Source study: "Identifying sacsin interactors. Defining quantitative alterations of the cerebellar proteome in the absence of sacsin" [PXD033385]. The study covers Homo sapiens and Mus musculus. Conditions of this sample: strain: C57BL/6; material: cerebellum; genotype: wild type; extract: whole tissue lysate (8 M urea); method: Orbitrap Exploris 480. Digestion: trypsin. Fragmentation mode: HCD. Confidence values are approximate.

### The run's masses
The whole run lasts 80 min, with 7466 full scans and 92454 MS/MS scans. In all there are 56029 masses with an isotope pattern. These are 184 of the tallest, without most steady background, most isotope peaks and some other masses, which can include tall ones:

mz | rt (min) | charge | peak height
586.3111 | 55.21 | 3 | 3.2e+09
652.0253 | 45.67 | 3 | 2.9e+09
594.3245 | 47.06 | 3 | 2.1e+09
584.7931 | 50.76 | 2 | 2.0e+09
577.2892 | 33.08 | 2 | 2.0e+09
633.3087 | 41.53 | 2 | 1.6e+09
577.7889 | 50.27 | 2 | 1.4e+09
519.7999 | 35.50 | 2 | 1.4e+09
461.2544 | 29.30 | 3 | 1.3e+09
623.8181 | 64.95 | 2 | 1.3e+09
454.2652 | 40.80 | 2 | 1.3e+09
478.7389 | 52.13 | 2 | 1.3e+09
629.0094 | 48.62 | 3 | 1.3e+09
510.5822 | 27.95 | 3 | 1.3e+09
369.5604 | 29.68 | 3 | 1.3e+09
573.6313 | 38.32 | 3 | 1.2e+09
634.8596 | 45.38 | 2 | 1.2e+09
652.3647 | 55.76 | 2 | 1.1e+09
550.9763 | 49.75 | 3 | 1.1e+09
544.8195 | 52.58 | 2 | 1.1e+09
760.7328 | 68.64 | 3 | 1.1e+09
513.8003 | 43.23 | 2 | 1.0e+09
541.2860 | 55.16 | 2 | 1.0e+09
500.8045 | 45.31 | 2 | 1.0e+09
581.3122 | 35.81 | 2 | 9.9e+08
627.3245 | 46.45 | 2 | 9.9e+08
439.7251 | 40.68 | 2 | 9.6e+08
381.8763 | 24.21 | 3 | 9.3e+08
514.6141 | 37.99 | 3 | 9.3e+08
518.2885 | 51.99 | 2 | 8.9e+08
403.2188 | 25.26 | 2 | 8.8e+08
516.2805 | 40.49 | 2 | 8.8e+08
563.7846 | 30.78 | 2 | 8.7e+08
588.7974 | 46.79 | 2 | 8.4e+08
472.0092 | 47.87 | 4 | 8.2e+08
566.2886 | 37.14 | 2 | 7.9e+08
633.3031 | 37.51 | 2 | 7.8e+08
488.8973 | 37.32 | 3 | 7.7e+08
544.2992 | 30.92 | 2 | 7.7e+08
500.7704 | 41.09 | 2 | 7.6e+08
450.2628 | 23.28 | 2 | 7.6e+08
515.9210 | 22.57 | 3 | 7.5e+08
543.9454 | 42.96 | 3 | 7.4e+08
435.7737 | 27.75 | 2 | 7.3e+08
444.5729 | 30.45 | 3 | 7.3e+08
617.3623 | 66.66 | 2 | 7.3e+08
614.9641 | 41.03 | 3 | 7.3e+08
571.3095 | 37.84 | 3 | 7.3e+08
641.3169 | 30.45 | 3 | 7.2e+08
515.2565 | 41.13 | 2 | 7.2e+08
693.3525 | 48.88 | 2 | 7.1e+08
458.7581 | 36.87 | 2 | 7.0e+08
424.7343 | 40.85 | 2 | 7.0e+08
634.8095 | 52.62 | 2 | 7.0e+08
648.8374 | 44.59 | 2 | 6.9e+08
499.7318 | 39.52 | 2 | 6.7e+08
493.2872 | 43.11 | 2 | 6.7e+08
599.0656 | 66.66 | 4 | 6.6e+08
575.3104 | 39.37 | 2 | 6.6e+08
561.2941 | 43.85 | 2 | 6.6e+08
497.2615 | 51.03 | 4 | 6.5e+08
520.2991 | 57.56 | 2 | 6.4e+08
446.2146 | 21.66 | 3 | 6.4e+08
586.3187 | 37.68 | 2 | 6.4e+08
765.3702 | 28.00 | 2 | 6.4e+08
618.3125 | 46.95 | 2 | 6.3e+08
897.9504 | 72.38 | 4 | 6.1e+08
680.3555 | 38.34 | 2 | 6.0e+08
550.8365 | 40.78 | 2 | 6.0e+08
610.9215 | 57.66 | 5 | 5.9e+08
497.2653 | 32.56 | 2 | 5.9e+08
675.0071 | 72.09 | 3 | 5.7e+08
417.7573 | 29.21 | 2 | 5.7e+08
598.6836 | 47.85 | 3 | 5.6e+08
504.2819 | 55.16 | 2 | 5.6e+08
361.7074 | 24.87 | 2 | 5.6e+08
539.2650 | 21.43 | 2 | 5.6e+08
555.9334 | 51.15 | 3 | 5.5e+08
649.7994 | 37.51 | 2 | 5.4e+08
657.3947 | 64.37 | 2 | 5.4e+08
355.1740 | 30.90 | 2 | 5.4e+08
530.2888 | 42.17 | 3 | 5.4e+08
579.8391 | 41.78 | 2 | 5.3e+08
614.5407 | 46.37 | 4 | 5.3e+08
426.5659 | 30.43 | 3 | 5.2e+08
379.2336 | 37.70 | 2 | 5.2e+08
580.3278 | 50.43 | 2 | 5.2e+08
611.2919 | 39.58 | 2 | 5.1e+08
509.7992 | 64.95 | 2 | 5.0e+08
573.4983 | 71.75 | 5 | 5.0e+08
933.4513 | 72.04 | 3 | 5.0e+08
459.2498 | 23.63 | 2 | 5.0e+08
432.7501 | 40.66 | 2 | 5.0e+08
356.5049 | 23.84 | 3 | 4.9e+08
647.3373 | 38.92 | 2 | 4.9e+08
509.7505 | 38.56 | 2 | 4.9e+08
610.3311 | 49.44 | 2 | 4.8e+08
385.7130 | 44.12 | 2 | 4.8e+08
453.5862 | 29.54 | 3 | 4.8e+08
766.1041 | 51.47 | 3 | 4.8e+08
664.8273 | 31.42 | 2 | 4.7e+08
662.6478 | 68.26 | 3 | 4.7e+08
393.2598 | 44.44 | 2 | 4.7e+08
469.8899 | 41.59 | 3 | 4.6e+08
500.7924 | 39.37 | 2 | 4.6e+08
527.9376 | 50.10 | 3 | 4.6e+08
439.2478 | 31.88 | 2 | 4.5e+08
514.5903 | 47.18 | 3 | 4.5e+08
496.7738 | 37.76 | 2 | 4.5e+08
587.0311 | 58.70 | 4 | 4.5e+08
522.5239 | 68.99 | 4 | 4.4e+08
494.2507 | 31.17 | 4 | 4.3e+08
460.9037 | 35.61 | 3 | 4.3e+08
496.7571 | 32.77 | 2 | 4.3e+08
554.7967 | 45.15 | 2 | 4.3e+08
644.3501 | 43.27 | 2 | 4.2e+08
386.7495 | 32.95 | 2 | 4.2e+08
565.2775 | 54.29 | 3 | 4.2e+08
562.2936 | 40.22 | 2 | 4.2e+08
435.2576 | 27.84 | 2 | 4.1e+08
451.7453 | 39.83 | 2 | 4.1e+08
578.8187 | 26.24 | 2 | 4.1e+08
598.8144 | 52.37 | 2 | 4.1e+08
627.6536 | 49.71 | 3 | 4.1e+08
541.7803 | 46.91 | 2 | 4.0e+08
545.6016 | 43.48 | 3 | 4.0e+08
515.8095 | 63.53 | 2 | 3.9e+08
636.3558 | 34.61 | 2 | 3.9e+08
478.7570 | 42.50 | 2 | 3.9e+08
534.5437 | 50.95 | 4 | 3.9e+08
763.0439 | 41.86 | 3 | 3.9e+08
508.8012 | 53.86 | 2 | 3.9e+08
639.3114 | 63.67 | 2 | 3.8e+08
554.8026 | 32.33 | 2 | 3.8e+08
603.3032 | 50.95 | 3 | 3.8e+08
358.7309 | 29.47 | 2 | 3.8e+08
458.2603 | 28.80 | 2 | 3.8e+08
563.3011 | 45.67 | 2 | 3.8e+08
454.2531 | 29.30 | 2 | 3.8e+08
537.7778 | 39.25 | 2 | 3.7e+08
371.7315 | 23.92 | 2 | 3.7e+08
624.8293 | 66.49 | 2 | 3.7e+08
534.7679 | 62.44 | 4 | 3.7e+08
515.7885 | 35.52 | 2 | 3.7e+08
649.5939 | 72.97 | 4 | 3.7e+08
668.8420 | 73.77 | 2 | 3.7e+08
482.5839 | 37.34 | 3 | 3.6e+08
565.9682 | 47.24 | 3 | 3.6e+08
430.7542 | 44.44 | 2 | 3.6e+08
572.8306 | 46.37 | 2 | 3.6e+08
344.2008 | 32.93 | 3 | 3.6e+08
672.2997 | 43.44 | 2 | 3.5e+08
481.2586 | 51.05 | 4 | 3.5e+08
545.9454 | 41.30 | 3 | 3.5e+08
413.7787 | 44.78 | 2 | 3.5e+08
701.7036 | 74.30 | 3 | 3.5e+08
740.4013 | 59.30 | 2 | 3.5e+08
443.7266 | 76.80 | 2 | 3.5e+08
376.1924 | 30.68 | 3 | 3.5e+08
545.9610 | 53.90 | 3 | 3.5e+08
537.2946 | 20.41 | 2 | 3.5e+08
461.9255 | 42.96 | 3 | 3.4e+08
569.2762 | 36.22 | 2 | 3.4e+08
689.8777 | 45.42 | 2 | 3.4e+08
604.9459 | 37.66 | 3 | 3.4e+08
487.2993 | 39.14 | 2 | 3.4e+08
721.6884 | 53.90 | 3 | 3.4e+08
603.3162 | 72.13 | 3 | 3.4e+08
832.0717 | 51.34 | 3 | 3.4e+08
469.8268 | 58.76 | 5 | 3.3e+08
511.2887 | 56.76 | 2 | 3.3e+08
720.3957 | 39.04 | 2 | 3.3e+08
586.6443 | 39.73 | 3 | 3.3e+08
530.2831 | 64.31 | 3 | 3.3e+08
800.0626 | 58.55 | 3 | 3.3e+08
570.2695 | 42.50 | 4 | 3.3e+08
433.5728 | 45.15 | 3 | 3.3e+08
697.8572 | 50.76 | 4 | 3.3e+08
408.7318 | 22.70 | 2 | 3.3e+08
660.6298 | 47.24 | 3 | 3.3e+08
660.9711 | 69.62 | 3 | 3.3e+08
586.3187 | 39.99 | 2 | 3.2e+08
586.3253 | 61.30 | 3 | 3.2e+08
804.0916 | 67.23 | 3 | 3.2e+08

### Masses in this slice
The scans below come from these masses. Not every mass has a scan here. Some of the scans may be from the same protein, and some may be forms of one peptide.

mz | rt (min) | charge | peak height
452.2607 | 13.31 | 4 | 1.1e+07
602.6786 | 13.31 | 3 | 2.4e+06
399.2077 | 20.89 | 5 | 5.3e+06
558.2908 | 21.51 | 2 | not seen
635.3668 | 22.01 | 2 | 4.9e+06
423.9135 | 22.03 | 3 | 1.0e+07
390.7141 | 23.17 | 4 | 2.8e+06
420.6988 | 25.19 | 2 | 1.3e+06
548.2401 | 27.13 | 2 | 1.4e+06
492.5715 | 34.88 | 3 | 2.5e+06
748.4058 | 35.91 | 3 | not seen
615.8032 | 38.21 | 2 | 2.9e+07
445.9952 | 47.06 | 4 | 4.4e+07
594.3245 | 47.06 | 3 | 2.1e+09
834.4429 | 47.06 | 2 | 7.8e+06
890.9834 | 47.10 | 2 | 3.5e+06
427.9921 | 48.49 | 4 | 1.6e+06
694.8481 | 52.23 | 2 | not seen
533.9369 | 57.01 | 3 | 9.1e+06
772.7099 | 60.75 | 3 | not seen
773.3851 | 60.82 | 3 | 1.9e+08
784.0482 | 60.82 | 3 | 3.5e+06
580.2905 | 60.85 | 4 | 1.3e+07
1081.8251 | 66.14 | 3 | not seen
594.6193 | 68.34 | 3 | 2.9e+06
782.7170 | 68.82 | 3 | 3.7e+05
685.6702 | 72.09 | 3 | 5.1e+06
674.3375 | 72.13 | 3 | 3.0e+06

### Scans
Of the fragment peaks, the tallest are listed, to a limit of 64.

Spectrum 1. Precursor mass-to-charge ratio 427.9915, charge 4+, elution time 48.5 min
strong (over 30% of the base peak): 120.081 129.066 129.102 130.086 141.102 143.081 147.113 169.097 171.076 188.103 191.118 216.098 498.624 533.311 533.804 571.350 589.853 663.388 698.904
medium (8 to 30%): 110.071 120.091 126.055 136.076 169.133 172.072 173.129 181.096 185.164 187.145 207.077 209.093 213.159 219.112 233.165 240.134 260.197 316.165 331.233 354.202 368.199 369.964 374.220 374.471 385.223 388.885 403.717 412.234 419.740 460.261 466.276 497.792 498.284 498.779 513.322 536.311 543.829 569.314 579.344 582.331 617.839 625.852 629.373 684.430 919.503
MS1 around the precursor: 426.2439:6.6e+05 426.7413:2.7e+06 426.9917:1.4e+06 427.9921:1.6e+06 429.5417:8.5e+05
ID: NTPAFLAERLHQALK (prob. 0.99)
Source protein: Annexin A3 (Anxa3, O35639)
Peak identities: imm H = 110.071 | imm F = 120.081 | y1-H2O = 129.102 | y1-NH3 = 130.086 | int PA-CO = 141.102 | y1 = 147.113 | int PA = 169.097 | a2 = 188.103 | int AF-CO = 191.118 | b2 = 216.098 | int AF = 219.112 | y2 = 260.197 | int PAF = 316.165 | y3 = 331.233 | y13(4+) = 374.220 | y13(4+) 13C = 374.471 | y12(3+) = 466.276 | y8(2+) = 497.792 | y13(3+) = 498.624 | y9(2+) = 533.311 | y10(2+) = 589.853 | y11(2+) = 663.388 | y12(2+) = 698.904

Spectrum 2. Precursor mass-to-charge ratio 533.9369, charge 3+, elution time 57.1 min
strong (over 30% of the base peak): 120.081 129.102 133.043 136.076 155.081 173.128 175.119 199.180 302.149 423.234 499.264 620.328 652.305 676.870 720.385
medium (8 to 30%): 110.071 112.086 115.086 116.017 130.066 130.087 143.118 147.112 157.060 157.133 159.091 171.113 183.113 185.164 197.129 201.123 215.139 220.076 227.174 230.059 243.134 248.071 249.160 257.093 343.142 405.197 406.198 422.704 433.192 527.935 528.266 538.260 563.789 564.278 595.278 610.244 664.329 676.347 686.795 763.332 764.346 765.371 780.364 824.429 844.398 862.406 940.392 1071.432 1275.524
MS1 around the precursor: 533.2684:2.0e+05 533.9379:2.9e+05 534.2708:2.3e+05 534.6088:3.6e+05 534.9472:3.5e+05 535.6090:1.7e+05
ID: C(cam)SILEYRDFLQR (prob. 0.99)
Source protein: Disintegrin and metalloproteinase domain-containing protein 23 (Adam23, Q9R1V7)
Peak identities: imm R-NH3 = 112.086 | imm F = 120.081 | a1 = 133.043 | imm Y = 136.076 | y1 = 175.119 | a2 = 220.076 | b2-H2O = 230.059 | b2 = 248.071 | b3-H2O = 343.142 | int LEY = 406.198 | y7(2+) = 499.264 | p-H2O(3+) = 527.935 | p-NH3(3+) = 528.266 | y8(2+) = 563.789 | y9(2+) = 620.328 | y10(2+) = 676.870 | y11(2+) = 720.385
Another precursor seems to contribute: IIPGFMC(cam)QGGDFTR/3 at m/z 533.59, with b2 = 227.174 | y3 = 423.234 | y4 = 538.260 | y6 = 652.305 | y7 = 780.364 | y8 = 940.392 | y9 = 1071.432 | y11 = 1275.524

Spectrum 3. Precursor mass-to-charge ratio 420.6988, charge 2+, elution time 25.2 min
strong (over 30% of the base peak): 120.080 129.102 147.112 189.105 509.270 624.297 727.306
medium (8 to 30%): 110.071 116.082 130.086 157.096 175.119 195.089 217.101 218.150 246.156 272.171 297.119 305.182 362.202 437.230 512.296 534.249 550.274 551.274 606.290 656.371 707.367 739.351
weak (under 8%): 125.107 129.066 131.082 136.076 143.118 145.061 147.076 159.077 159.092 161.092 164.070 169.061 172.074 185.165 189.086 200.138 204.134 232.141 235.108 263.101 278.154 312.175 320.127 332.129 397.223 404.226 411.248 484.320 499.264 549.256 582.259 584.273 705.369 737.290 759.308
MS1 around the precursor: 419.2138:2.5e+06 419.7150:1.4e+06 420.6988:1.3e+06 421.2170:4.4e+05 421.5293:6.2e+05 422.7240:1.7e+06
ID: LCDFGSAK (prob. 0.99)
Source protein: Glycogen synthase kinase-3 beta (Gsk3b, Q9WV60) (or a close relative)
Peak identities: imm F = 120.080 | y1-H2O = 129.102 | y1-NH3 = 130.086 | int SA-CO = 131.082 | int GS = 145.061 | y1 = 147.112 | int SA = 159.077 | a2 = 189.105 | y2-H2O = 200.138 | b2 = 217.101 | y2 = 218.150 | int DF-CO = 235.108 | int DF = 263.101 | y3 = 305.182 | b3 = 332.129 | y4 = 362.202 | y5 = 509.270 | y6-H2O = 606.290 | y6 = 624.297 | y7 = 727.306

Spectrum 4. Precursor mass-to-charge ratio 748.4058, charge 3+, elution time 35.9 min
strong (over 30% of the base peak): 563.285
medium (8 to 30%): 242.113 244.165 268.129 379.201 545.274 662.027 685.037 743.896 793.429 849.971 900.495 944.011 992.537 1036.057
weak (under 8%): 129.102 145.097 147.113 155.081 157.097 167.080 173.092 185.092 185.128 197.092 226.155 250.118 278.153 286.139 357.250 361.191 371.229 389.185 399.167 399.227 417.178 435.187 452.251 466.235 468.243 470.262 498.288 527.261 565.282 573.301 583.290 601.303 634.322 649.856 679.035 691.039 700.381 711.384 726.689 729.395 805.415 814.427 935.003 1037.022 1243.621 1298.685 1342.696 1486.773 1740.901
ID: ATSPSTLVSTGPSSRSPATTLPK (prob. 0.90)
Source protein: Microtubule-associated protein 4 (Map4, P27546)
Peak identities: y1-H2O = 129.102 | a2 = 145.097 | y1 = 147.113 | b2-H2O = 155.081 | int SP-CO = 157.097 | int SP-H2O = 167.080 | b2 = 173.092 | int SP = 185.092 | y2-H2O = 226.155 | b3-H2O = 242.113 | y2 = 244.165 | int TSP-H2O = 268.129 | int TSP = 286.139 | y3 = 357.250 | y8-NH3(2+) = 399.227 | int PSTLV = 498.288 | y13(2+) = 649.856 | y20(3+) = 662.027 | y21(3+) = 691.039 | y14(2+) = 700.381 | y15(2+) = 743.896 | y16(2+) = 793.429 | y17(2+) = 849.971 | y18(2+) = 900.495 | y19-H2O(2+) = 935.003 | y19(2+) = 944.011 | y20(2+) = 992.537 | y21(2+) = 1036.057 | y15 = 1486.773

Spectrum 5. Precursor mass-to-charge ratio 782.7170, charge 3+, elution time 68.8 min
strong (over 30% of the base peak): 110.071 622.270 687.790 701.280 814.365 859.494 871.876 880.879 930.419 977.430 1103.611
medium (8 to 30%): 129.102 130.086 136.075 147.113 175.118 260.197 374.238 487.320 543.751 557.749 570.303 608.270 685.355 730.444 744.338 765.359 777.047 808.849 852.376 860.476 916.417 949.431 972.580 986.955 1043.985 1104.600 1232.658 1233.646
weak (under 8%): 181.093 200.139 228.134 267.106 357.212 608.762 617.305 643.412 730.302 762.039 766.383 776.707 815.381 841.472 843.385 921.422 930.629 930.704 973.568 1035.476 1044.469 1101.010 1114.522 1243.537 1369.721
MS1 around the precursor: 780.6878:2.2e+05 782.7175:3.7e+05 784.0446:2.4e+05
ID: T(fo)REGNDLYHEMIESGVINLK (prob. 0.70) / (fo)-TREGNDLYHEMIESGVINLK (prob. 0.10)
The fragments leave the site open.
Source protein: ATP synthase F(1) complex catalytic subunit beta, mitochondrial (Atp5f1b, P56480)
Peak identities (top candidate): imm H = 110.071 | y1-H2O = 129.102 | y1-NH3 = 130.086 | imm Y = 136.075 | y1 = 147.113 | int IN-CO = 200.139 | int IN = 228.134 | y2 = 260.197 | int HE = 267.106 | y3-NH3 = 357.212 | y3 = 374.238 | y4 = 487.320 | b9(2+) = 557.749 | b10(2+) = 622.270 | y6 = 643.412 | y12(2+) = 685.355 | b11(2+) = 687.790 | b6 = 701.280 | y7 = 730.444 | b12(2+) = 744.338 | p-H2O(3+) = 776.707 | p-NH3(3+) = 777.047 | b13(2+) = 808.849 | b7 = 814.365 | y8-H2O = 841.472 | b14(2+) = 852.376 | y8 = 859.494 | b15-H2O(2+) = 871.876 | b15(2+) = 880.879 | b16-H2O(2+) = 921.422 | b16(2+) = 930.419 | a8 = 949.431 | y9 = 972.580 | b8 = 977.430 | b17(2+) = 986.955 | b18-NH3(2+) = 1035.476 | b18(2+) = 1043.985 | y10 = 1103.611 | y11 = 1232.658 | b10 = 1243.537 | y12 = 1369.721

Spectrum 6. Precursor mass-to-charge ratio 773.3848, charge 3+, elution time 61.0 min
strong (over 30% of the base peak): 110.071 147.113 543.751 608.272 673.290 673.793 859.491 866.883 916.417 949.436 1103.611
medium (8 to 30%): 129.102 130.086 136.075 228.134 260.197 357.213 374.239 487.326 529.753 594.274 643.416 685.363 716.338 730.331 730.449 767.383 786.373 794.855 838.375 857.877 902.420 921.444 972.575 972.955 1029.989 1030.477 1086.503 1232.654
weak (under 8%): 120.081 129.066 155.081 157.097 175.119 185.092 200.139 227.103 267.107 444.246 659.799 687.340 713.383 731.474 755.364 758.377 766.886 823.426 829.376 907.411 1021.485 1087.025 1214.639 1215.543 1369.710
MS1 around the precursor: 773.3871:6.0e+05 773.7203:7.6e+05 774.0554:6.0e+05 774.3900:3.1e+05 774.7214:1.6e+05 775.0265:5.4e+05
ID: TREGNDLYHEMIESGVINLK (prob. 0.99)
Source protein: ATP synthase F(1) complex catalytic subunit beta, mitochondrial (Atp5f1b, P56480)
Peak identities: imm H = 110.071 | y1-H2O = 129.102 | y1-NH3 = 130.086 | imm Y = 136.075 | y1 = 147.113 | int GV = 157.097 | int IN-CO = 200.139 | int IN = 228.134 | y2 = 260.197 | int HE = 267.107 | y3-NH3 = 357.213 | y3 = 374.239 | y4 = 487.326 | b9(2+) = 543.751 | b10(2+) = 608.272 | y6 = 643.416 | b6 = 673.290 | b11(2+) = 673.793 | y12(2+) = 685.363 | b12(2+) = 730.331 | y7 = 730.449 | y13-NH3(2+) = 758.377 | y13(2+) = 766.886 | p-H2O(3+) = 767.383 | b7 = 786.373 | b13(2+) = 794.855 | y14(2+) = 823.426 | b14-H2O(2+) = 829.376 | b14(2+) = 838.375 | b15-H2O(2+) = 857.877 | y8 = 859.491 | b15(2+) = 866.883 | b16-H2O(2+) = 907.411 | b16(2+) = 916.417 | a8 = 921.444 | b8 = 949.436 | y9 = 972.575 | b17(2+) = 972.955 | b18(2+) = 1029.989 | b9 = 1086.503 | y10 = 1103.611 | y11-H2O = 1214.639 | b10 = 1215.543 | y11 = 1232.654 | y12 = 1369.710

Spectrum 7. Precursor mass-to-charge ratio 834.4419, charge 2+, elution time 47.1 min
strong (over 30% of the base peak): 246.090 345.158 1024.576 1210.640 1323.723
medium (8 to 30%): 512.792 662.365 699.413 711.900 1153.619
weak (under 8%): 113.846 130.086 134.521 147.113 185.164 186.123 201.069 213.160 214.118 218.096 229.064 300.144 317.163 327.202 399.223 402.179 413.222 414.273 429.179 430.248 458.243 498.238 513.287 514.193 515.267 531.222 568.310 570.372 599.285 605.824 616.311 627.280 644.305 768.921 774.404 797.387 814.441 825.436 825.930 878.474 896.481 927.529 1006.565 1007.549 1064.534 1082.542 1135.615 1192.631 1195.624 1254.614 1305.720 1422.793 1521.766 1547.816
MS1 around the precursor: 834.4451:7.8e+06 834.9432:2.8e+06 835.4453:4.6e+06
ID: MNVIGEPIDERGPIK (prob. 0.99)
Source protein: ATP synthase F(1) complex catalytic subunit beta, mitochondrial (Atp5f1b, P56480)
Peak identities: y1-NH3 = 130.086 | y1 = 147.113 | int VI-CO = 185.164 | int NV-CO = 186.123 | int VI = 213.160 | int NV = 214.118 | a2 = 218.096 | b2-NH3 = 229.064 | b2 = 246.090 | a3 = 317.163 | int NVI = 327.202 | b3 = 345.158 | int VIGE = 399.223 | y4 = 414.273 | a4 = 430.248 | b4 = 458.243 | b5-NH3 = 498.238 | y9(2+) = 512.792 | b5 = 515.267 | y10-H2O(2+) = 568.310 | y5 = 570.372 | y11(2+) = 605.824 | a6 = 616.311 | b6-NH3 = 627.280 | b6 = 644.305 | y12(2+) = 662.365 | y6 = 699.413 | y13(2+) = 711.900 | y14(2+) = 768.921 | y7 = 814.441 | p-H2O(2+) = 825.436 | p-NH3(2+) = 825.930 | y8 = 927.529 | y9-H2O = 1006.565 | y9-NH3 = 1007.549 | y9 = 1024.576 | y10-H2O = 1135.615 | y10 = 1153.619 | y11-H2O = 1192.631 | y11 = 1210.640 | b11 = 1254.614 | y12-H2O = 1305.720 | y12 = 1323.723 | y13 = 1422.793 | b14 = 1521.766

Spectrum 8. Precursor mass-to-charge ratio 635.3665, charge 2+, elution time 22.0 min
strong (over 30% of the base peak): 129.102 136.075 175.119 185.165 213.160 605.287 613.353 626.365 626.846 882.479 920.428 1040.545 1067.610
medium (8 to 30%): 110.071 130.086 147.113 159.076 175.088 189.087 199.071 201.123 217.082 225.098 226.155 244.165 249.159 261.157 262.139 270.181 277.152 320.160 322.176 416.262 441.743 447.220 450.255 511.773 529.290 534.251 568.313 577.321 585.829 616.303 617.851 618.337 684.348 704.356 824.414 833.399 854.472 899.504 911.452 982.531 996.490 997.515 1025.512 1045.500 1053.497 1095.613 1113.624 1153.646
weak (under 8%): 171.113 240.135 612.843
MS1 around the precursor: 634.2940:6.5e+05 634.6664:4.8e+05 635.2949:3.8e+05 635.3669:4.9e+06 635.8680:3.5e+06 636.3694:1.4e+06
ID: VLGTPTREQIR (prob. 0.99)
Source protein: Glycogen synthase kinase-3 beta (Gsk3b, Q9WV60) (or a close relative)
Peak identities: int GT = 159.076 | int LG = 171.113 | y1 = 175.119 | a2 = 185.165 | b2 = 213.160 | b3 = 270.181 | y3 = 416.262 | y7-NH3(2+) = 441.743 | y7(2+) = 450.255 | y9(2+) = 529.290 | y10-NH3(2+) = 577.321 | y10(2+) = 585.829 | p-H2O(2+) = 626.365 | b8 = 854.472 | y7-NH3 = 882.479 | y7 = 899.504 | b9 = 982.531 | y9-NH3 = 1040.545 | b10 = 1095.613

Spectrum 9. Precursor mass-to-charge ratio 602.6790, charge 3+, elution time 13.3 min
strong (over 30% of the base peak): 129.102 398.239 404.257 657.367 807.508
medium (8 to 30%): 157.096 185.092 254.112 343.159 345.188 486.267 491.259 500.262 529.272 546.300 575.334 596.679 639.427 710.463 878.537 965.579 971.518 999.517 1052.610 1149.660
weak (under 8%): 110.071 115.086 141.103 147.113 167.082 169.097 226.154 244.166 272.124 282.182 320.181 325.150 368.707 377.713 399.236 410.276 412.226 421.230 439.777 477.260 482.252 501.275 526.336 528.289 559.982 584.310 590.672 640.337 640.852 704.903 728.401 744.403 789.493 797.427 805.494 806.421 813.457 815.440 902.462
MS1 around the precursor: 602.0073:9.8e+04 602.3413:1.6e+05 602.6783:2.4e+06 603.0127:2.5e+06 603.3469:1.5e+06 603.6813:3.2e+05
ID: RTSPSKPSSAPALKPGPK (prob. 0.99)
Source protein: Microtubule-associated protein 4 (Map4, P27546)
Peak identities: y1-H2O = 129.102 | int AP-CO = 141.103 | y1 = 147.113 | int SP-CO = 157.096 | int SP-H2O = 167.082 | int AP = 169.097 | int SP = 185.092 | y2-H2O = 226.154 | y2 = 244.166 | int SPS-H2O = 254.112 | int SPS = 272.124 | int PAL = 282.182 | b6-H2O(2+) = 320.181 | int PSSA = 343.159 | b3 = 345.188 | b7-H2O(2+) = 368.707 | b7(2+) = 377.713 | y4 = 398.239 | y8(2+) = 404.257 | int PALK = 410.276 | b8-H2O(2+) = 412.226 | b8(2+) = 421.230 | y9(2+) = 439.777 | b10-H2O(2+) = 491.259 | b10(2+) = 500.262 | a5 = 501.275 | y5 = 526.336 | b5 = 529.272 | y12(2+) = 575.334 | b12(2+) = 584.310 | p-H2O(3+) = 596.679 | y6 = 639.427 | b6-NH3 = 640.337 | b13(2+) = 640.852 | b6 = 657.367 | b14(2+) = 704.903 | y7 = 710.463 | y8 = 807.508 | y9 = 878.537 | y10 = 965.579 | b10 = 999.517 | y11 = 1052.610 | y12 = 1149.660

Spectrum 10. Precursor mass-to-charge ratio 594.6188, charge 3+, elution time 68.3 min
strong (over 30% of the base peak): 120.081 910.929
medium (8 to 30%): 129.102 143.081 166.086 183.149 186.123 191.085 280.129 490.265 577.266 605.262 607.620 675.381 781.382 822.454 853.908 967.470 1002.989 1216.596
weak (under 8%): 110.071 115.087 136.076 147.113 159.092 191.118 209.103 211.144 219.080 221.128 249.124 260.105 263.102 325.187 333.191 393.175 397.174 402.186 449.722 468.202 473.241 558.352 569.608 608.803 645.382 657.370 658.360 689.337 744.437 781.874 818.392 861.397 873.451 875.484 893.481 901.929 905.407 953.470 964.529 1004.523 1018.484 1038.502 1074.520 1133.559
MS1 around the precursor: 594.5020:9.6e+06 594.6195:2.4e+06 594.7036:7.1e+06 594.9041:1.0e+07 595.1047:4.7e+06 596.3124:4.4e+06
ID: SMTSELEEMVSPWKK (prob. 0.90)
Source protein: SH3 and multiple ankyrin repeat domains protein 1 (Shank1, D3YZU1)
Peak identities: y1-H2O = 129.102 | y1 = 147.113 | imm W = 159.092 | a2 = 191.085 | b2 = 219.080 | y5 = 645.382 | y6 = 744.437 | y7 = 875.484 | y8 = 1004.523 | y9 = 1133.559
Another precursor seems to contribute: VC(cam)HAHPTLSEAFREANLAAAFGKPINF/5 at m/z 594.50, with y1 = 166.086 | b2 = 260.105 | y2 = 280.129 | b4 = 468.202 | y4 = 490.265 | b5 = 605.262 | y6 = 675.381 | y7 = 822.454 | y9 = 964.529

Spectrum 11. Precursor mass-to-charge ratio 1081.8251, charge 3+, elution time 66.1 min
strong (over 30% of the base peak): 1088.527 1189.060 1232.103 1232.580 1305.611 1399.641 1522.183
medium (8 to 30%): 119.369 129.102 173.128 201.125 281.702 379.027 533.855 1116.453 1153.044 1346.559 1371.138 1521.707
ID: SIDEGMFSAEPYLRLESGGSSGGYGAYAAGSR picked at isotope +1 (prob. 0.60)
Source protein: SH3 and multiple ankyrin repeat domains protein 1 (Shank1, D3YZU1), if the peptide is right
Peak identities: a2 = 173.128 | b2 = 201.125 | y22(2+) = 1088.527 | y23(2+) = 1153.044 | y25(2+) = 1232.103 | y26(2+) = 1305.611 | y27(2+) = 1371.138 | y28(2+) = 1399.641 | y30(2+) = 1521.707

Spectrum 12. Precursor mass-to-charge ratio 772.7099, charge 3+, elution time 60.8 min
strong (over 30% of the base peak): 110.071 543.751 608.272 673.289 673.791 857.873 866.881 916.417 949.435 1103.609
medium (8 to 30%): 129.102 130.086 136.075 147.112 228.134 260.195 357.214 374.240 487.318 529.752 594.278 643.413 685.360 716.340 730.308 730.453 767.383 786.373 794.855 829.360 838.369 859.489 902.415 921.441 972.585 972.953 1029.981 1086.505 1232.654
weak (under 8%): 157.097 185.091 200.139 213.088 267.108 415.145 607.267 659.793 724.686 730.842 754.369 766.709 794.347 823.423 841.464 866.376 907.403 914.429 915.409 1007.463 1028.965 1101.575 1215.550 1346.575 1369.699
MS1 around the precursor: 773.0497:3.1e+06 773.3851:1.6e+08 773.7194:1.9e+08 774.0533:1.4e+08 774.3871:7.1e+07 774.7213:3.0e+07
ID: TREGNDLYHEM(ox)IE(-h2o)SGVINLK (prob. 0.40) / TREGNDLYHE(-h2o)M(ox)IESGVINLK (prob. 0.25)
The fragments leave the site open.
Source protein: ATP synthase F(1) complex catalytic subunit beta, mitochondrial (Atp5f1b, P56480), if the peptide is right
Peak identities (top candidate): imm H = 110.071 | y1-H2O = 129.102 | y1-NH3 = 130.086 | imm Y = 136.075 | y1 = 147.112 | int GV = 157.097 | int IN-CO = 200.139 | int IN = 228.134 | y2 = 260.195 | int HE = 267.108 | y3-NH3 = 357.214 | y3 = 374.240 | y4 = 487.318 | b9(2+) = 543.751 | b10(2+) = 608.272 | y6 = 643.413 | b6 = 673.289 | y7 = 730.453 | p-H2O(3+) = 766.709 | b7 = 786.373 | y8 = 841.464 | b16(2+) = 915.409 | a8 = 921.441 | b8 = 949.435 | b18(2+) = 1028.965 | y18(2+) = 1029.981 | b9 = 1086.505 | b10 = 1215.550

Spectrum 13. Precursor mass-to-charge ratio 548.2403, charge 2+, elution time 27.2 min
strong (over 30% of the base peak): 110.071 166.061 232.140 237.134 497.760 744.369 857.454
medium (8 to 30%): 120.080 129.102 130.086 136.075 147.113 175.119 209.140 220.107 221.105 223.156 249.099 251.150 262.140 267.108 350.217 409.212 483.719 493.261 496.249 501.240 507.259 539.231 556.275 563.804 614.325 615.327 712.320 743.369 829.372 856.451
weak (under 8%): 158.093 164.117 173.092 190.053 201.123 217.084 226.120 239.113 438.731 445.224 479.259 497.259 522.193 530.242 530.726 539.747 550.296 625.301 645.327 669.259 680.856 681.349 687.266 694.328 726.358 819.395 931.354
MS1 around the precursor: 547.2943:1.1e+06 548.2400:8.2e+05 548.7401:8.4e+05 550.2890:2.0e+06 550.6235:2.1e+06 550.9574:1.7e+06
ID: EHGTDFFDK (prob. 0.99)
Source protein: BRISC complex subunit Abraxas 2 (Abraxas2, Q3TCJ1)
Peak identities: imm H = 110.071 | imm F = 120.080 | y1-H2O = 129.102 | y1-NH3 = 130.086 | y1 = 147.113 | a2 = 239.113 | b2-H2O = 249.099 | y2 = 262.140 | b2 = 267.108 | y8(2+) = 483.719 | b5-H2O = 522.193 | p-H2O(2+) = 539.231 | y4 = 556.275 | b6-H2O = 669.259 | b6 = 687.266 | y7 = 829.372 | b8-H2O = 931.354
Another precursor seems to contribute: VHIEIGPDGR/2 at m/z 546.79, with y1 = 175.119 | y2 = 232.140 | b2 = 237.134 | b3 = 350.217 | b4 = 479.259 | y5 = 501.240 | y6 = 614.325 | y7 = 743.369 | y8 = 856.451

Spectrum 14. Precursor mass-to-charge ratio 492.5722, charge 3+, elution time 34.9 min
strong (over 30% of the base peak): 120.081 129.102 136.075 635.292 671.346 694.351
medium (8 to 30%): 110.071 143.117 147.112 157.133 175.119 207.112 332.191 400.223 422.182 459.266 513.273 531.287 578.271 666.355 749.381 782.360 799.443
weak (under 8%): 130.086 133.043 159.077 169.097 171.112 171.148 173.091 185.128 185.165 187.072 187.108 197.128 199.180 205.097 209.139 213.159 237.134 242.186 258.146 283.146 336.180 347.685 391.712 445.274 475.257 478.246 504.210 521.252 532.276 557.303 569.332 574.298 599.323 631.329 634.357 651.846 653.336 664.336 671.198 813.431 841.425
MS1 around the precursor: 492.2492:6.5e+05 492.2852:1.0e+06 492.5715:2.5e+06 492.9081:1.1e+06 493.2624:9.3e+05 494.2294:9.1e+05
ID: RSSLSYFGGVC(cam)SR (prob. 0.99)
Source protein: Disintegrin and metalloproteinase domain-containing protein 23 (Adam23, Q9R1V7)
Peak identities: imm F = 120.081 | imm C(cam) = 133.043 | imm Y = 136.075 | y1 = 175.119 | y3 = 422.182 | b5-H2O = 513.273 | y4 = 521.252 | b5 = 531.287 | y5 = 578.271 | y6 = 635.292 | a6 = 666.355 | b6 = 694.351 | y7 = 782.360 | b7 = 841.425

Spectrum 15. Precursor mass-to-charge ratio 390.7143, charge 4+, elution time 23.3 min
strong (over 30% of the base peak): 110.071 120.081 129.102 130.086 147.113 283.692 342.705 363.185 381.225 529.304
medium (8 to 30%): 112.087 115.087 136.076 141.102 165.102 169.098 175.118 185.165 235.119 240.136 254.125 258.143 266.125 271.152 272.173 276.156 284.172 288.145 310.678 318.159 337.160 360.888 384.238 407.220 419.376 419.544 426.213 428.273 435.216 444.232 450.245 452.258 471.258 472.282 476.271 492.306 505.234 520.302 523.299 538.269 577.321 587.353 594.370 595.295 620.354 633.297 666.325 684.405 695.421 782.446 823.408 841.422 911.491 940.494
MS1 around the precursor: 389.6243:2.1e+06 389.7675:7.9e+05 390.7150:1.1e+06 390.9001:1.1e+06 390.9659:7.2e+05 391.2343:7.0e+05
ID: KPMSLAS(-h2o)GSVPAAPHK (prob. 0.40) / KPMSLASGS(-h2o)VPAAPHK (prob. 0.40) / KPMS(-h2o)LASGSVPAAPHK (prob. 0.10)
The fragments leave the site open.
Source protein: Microtubule-associated protein 4 (Map4, P27546)
Peak identities (top candidate): imm H = 110.071 | y1-H2O = 129.102 | y1-NH3 = 130.086 | y1 = 147.113 | int PAA = 240.136 | y2 = 284.172 | y6(2+) = 310.678 | y3 = 381.225 | b4-H2O = 426.213 | b4 = 444.232 | y4 = 452.258 | y5 = 523.299 | y6 = 620.354 | b9-H2O = 823.408 | b9 = 841.422 | b10 = 940.494

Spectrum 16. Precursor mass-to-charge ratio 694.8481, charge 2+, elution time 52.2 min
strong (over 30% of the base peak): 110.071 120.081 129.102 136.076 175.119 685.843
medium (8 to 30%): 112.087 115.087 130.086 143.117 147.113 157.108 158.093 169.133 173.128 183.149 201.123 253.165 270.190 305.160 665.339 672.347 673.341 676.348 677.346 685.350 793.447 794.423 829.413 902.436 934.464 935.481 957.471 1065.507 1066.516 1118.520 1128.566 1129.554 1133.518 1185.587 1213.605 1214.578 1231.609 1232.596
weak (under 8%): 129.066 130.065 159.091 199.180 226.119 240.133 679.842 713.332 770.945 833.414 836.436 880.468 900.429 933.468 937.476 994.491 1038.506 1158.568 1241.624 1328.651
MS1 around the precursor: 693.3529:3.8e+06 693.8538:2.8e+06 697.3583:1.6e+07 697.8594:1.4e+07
ID: RVFSWGFGGYGR (prob. 0.99)
Source protein: Protein RCC2 (Rcc2, Q8BK67)
Peak identities: imm R-NH3 = 112.087 | imm F = 120.081 | imm Y = 136.076 | y1-H2O = 157.108 | y1-NH3 = 158.093 | imm W = 159.091 | y1 = 175.119 | b5 = 676.348 | p-H2O(2+) = 685.843 | y7 = 713.332 | b8 = 937.476 | b9 = 994.491 | y10 = 1133.518 | b11 = 1214.578 | y11 = 1232.596

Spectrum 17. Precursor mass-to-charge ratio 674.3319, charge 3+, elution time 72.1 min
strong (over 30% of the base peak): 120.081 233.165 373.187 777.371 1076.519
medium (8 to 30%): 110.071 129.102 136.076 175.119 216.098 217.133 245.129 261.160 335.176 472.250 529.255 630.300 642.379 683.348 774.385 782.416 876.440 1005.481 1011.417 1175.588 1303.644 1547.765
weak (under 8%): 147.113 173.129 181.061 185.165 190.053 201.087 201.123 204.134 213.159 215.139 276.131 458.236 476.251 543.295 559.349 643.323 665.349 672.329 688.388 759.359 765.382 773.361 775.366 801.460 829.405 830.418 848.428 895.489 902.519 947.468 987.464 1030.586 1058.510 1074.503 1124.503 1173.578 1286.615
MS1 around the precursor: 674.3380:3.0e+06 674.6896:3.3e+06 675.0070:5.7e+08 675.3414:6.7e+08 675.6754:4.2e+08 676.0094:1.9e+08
ID: FLSQP(ox)FQVAEVFT(-h2o)GHMGK (prob. 0.40)
Source protein: ATP synthase F(1) complex catalytic subunit beta, mitochondrial (Atp5f1b, P56480), if the peptide is right
Peak identities: imm H = 110.071 | imm F = 120.081 | y1-H2O = 129.102 | y1 = 147.113 | y2 = 204.134 | a2 = 233.165 | b2 = 261.160 | y3 = 335.176 | b4-H2O = 458.236 | b4 = 476.251 | y5 = 529.255 | y12(2+) = 643.323 | y7 = 759.359 | y9 = 987.464 | y10 = 1058.510

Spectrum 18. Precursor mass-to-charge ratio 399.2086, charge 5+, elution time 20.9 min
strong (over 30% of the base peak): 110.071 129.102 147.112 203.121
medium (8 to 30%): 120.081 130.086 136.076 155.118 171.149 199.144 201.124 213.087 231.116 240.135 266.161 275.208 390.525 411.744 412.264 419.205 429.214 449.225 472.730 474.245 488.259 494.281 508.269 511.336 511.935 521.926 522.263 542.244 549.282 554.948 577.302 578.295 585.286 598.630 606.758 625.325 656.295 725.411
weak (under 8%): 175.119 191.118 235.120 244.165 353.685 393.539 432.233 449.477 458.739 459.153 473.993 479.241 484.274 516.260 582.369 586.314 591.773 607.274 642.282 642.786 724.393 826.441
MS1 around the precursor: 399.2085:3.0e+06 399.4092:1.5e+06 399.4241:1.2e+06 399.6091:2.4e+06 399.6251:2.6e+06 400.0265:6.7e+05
ID: VVMVTRHPDMDEAVHKK (prob. 0.99)
Source protein: SH3 and multiple ankyrin repeat domains protein 1 (Shank1, D3YZU1)
Peak identities: imm H = 110.071 | y1-H2O = 129.102 | y1-NH3 = 130.086 | y1 = 147.112 | a2 = 171.149 | b2 = 199.144 | y2 = 275.208 | y10(3+) = 390.525 | y3 = 412.264 | int PDMD = 459.153 | y8(2+) = 479.241 | int VTRH = 494.281 | y4 = 511.336 | y13(3+) = 521.926 | y13(3+) 13C = 522.263 | y14(3+) = 554.948 | y5 = 582.369 | y10(2+) = 585.286 | y15(3+) = 598.630 | y7 = 826.441

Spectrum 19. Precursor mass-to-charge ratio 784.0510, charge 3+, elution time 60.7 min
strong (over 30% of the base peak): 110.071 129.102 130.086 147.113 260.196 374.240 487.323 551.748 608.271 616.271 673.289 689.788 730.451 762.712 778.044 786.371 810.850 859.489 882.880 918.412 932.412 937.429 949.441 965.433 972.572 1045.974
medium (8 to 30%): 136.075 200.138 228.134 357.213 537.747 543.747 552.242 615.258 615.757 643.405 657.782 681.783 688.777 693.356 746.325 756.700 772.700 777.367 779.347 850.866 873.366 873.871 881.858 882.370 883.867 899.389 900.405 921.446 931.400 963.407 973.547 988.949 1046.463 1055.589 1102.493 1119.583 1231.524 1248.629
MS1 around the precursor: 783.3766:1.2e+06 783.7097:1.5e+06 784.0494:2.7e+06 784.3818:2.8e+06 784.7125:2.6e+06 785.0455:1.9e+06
Against scan 6, the neutral mass is about 32.00 Da heavier. Shared peaks include scan 6's y1, y2, y3, y4, y6, y7, y8 and y9. Moved by the same mass, divided by the ion's charge: scan 6's b11(2+) to 689.788, b12(2+) to 746.325, b13(2+) to 810.850, b15(2+) to 882.880, b16(2+) to 932.412.
ID: TREGNDLYH(ox)EM(ox)IESGVINLK (prob. 0.55)
Source protein: ATP synthase F(1) complex catalytic subunit beta, mitochondrial (Atp5f1b, P56480), if the peptide is right
Peak identities: imm H = 110.071 | y1-H2O = 129.102 | y1-NH3 = 130.086 | imm Y = 136.075 | y1 = 147.113 | int IN-CO = 200.138 | int IN = 228.134 | y2 = 260.196 | y3-NH3 = 357.213 | y3 = 374.240 | y4 = 487.323 | b9(2+) = 551.748 | b10(2+) = 616.271 | y6 = 643.405 | b6 = 673.289 | b11(2+) = 689.788 | y7 = 730.451 | b12(2+) = 746.325 | p-CH4SO(3+) = 762.712 | p-H2O(3+) = 778.044 | b7 = 786.371 | b13(2+) = 810.850 | y8 = 859.489 | b15-H2O(2+) = 873.871 | b15(2+) = 882.880 | a8 = 921.446 | b16(2+) = 932.412 | b8 = 949.441 | y9 = 972.572 | b17(2+) = 988.949 | b18(2+) = 1045.974 | b9 = 1102.493 | b10 = 1231.524

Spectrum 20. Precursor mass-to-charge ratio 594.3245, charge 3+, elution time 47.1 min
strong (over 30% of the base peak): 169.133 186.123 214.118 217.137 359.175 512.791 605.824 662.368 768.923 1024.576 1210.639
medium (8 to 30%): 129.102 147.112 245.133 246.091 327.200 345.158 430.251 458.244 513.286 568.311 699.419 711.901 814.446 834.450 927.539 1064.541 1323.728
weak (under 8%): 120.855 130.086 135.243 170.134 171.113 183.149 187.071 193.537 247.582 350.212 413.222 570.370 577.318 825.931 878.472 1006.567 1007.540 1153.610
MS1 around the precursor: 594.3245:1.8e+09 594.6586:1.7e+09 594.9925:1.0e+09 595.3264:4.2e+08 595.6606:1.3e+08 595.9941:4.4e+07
Against scan 7, the neutral mass is about 113.08 Da heavier. The two peak together, so the shorter may have broken off the longer in the ion source. The peaks in common include scan 7's y9(2+), y10, y11, y11(2+), y12, y12(2+), y13(2+) and y14(2+). Moved by the same mass: scan 7's b2 to 359.175 (b3 here), b3 to 458.244 (b4 here).
ID: IMNVIGEPIDERGPIK (prob. 0.99)
Source protein: ATP synthase F(1) complex catalytic subunit beta, mitochondrial (Atp5f1b, P56480)
Peak identities: y1-H2O = 129.102 | y1-NH3 = 130.086 | y1 = 147.112 | int IG = 171.113 | int NV-CO = 186.123 | int GE = 187.071 | int NV = 214.118 | a2 = 217.137 | b2 = 245.133 | int MN = 246.091 | int MNV = 345.158 | y6(2+) = 350.212 | b3 = 359.175 | a4 = 430.251 | b4 = 458.244 | y9(2+) = 512.791 | y10-H2O(2+) = 568.311 | y5 = 570.370 | y10(2+) = 577.318 | y11(2+) = 605.824 | y12(2+) = 662.368 | y6 = 699.419 | y13(2+) = 711.901 | y14(2+) = 768.923 | y7 = 814.446 | y15-NH3(2+) = 825.931 | y15(2+) = 834.450 | y8 = 927.539 | y9-H2O = 1006.567 | y9-NH3 = 1007.540 | y9 = 1024.576 | b10-H2O = 1064.541 | y10 = 1153.610 | y11 = 1210.639 | y12 = 1323.728

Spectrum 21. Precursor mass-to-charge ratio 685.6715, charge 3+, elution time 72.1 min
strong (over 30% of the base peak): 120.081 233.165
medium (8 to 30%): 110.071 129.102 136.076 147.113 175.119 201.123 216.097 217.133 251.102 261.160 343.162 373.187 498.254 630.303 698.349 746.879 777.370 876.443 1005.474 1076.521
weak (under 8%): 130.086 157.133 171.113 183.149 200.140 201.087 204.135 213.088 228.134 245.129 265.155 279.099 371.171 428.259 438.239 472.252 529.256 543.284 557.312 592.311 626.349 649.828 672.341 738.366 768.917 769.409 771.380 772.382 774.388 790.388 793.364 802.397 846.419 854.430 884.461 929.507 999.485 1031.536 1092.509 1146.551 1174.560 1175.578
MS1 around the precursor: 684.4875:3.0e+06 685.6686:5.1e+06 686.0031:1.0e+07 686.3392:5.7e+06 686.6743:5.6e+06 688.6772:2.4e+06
ID: unknown

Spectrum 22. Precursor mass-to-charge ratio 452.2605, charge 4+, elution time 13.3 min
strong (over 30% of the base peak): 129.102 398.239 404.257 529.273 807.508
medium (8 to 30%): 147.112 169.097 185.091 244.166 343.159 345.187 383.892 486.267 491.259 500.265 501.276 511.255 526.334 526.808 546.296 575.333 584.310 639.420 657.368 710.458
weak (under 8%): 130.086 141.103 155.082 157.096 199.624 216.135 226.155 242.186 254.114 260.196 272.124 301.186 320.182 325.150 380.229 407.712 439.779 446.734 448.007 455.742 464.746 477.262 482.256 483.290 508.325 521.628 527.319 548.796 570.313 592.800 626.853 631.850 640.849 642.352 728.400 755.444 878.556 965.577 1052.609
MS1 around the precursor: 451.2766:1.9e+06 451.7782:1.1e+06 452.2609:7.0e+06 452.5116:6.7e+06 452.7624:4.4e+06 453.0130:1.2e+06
Same neutral mass as scan 9, at another charge and at about the same time. The peaks in common include that scan's y6, y7, y8, y8(2+), y9(2+), y10, y11 and y12(2+).
ID: RTSPSKPSSAPALKPGPK (prob. 0.99)
Source protein: Microtubule-associated protein 4 (Map4, P27546)
Peak identities: y1-H2O = 129.102 | y1-NH3 = 130.086 | int AP-CO = 141.103 | y1 = 147.112 | int PG = 155.082 | int SP-CO = 157.096 | int AP = 169.097 | int SP = 185.091 | y4(2+) = 199.624 | int SK = 216.135 | y2-H2O = 226.155 | int LK = 242.186 | y2 = 244.166 | int SPS-H2O = 254.114 | int SPS = 272.124 | y3 = 301.186 | b6-H2O(2+) = 320.182 | int PSSA = 343.159 | b3 = 345.187 | y4-H2O = 380.229 | y12(3+) = 383.892 | y4 = 398.239 | y8(2+) = 404.257 | y9(2+) = 439.779 | p-NH3(4+) = 448.007 | b9-H2O(2+) = 455.742 | b9(2+) = 464.746 | y10(2+) = 483.290 | b10-H2O(2+) = 491.259 | b10(2+) = 500.265 | a5 = 501.276 | b16(3+) = 521.628 | y5 = 526.334 | y11(2+) = 526.808 | b5 = 529.273 | b11(2+) = 548.796 | y12(2+) = 575.333 | b12(2+) = 584.310 | b13-H2O(2+) = 631.850 | y6 = 639.420 | b13(2+) = 640.849 | b6 = 657.368 | y7 = 710.458 | y8 = 807.508 | y10 = 965.577 | y11 = 1052.609

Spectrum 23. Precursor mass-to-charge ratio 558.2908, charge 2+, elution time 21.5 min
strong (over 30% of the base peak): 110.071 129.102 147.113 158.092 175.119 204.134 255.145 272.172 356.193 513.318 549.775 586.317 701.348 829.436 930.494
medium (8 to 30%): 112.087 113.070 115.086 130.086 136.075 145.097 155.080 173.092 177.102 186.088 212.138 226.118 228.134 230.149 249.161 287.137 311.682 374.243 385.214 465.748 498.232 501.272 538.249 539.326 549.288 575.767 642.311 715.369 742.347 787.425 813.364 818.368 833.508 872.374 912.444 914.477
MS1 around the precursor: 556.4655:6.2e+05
ID: NATKDPDAVGK (prob. 0.90)
Source protein: NADH dehydrogenase [ubiquinone] 1 alpha subcomplex subunit 9, mitochondrial (Ndufa9, Q9DC69)
Peak identities: y1-H2O = 129.102 | y1-NH3 = 130.086 | y1 = 147.113 | a2 = 158.092 | b2 = 186.088 | y2 = 204.134 | int AVG = 228.134 | b3 = 287.137 | y4 = 374.243 | y9(2+) = 465.748 | y10(2+) = 501.272 | p-H2O(2+) = 549.288 | p-NH3(2+) = 549.775 | y6 = 586.317 | y7 = 701.348 | b7 = 742.347 | b8 = 813.364 | y8 = 829.436 | b9 = 912.444 | y9 = 930.494

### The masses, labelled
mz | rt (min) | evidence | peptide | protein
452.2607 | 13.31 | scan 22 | RTSPSKPSSAPALKPGPK | Map4
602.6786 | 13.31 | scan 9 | RTSPSKPSSAPALKPGPK | Map4
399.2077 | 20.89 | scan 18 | VVMVTRHPDMDEAVHKK | Shank1
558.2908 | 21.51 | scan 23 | NATKDPDAVGK | Ndufa9
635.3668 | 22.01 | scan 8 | VLGTPTREQIR | Gsk3b (or a close relative)
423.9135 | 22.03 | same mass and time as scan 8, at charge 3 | VLGTPTREQIR | Gsk3b (or a close relative)
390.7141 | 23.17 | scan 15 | KPMSLAS(-h2o)GSVPAAPHK (site uncertain) | Map4
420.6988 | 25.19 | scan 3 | LCDFGSAK | Gsk3b (or a close relative)
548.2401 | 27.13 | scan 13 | EHGTDFFDK | Abraxas2
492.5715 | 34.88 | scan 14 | RSSLSYFGGVC(cam)SR | Adam23
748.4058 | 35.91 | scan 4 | ATSPSTLVSTGPSSRSPATTLPK | Map4
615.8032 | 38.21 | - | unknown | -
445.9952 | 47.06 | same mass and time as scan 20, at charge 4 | IMNVIGEPIDERGPIK | Atp5f1b
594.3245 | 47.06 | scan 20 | IMNVIGEPIDERGPIK | Atp5f1b
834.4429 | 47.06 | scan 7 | MNVIGEPIDERGPIK | Atp5f1b
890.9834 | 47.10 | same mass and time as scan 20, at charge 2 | IMNVIGEPIDERGPIK | Atp5f1b
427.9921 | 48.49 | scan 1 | NTPAFLAERLHQALK | Anxa3
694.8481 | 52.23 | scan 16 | RVFSWGFGGYGR | Rcc2
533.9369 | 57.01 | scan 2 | C(cam)SILEYRDFLQR | Adam23
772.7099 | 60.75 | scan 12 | TREGNDLYHEM(ox)IE(-h2o)SGVINLK (only a guess) | Atp5f1b, if the peptide is right
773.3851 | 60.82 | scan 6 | TREGNDLYHEMIESGVINLK | Atp5f1b
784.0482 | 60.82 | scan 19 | TREGNDLYH(ox)EM(ox)IESGVINLK (uncertain) | Atp5f1b, if the peptide is right
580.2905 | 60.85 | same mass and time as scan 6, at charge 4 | TREGNDLYHEMIESGVINLK | Atp5f1b
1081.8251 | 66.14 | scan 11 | SIDEGMFSAEPYLRLESGGSSGGYGAYAAGSR picked at isotope +1 (uncertain) | Shank1, if the peptide is right
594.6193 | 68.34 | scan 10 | SMTSELEEMVSPWKK | Shank1
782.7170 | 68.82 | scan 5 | T(fo)REGNDLYHEMIESGVINLK (site uncertain) | Atp5f1b
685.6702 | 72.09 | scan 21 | unknown | -
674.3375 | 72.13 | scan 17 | FLSQP(ox)FQVAEVFT(-h2o)GHMGK (only a guess) | Atp5f1b, if the peptide is right

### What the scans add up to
- Scans 2 and 14: 2 peptides of Disintegrin and metalloproteinase domain-containing protein 23 (Adam23, Q9R1V7). These scans cover residues 395-407 and 472-483 of its 829 residues.
- Scans 3 and 8: 2 peptides of Glycogen synthase kinase-3 beta (Gsk3b, Q9WV60). These scans cover residues 198-205 and 272-282 of its 420 residues. Each could also come from a close relative.
- Scans 4, 9, 15 and 22: 3 peptides of Microtubule-associated protein 4 (Map4, P27546). These scans cover residues 710-725, 758-775 and 783-805 of its 1125 residues.
- Scans 5, 6, 7 and 20: 3 peptides of ATP synthase F(1) complex catalytic subunit beta, mitochondrial (Atp5f1b, P56480). These scans cover residues 144-159 and 240-259 of its 529 residues. Scans 12, 17 and 19 may belong here too.
- Scans 10 and 18: 2 peptides of SH3 and multiple ankyrin repeat domains protein 1 (Shank1, D3YZU1). These scans cover residues 753-769 and 788-802 of its 2167 residues. Scan 11 may belong here too.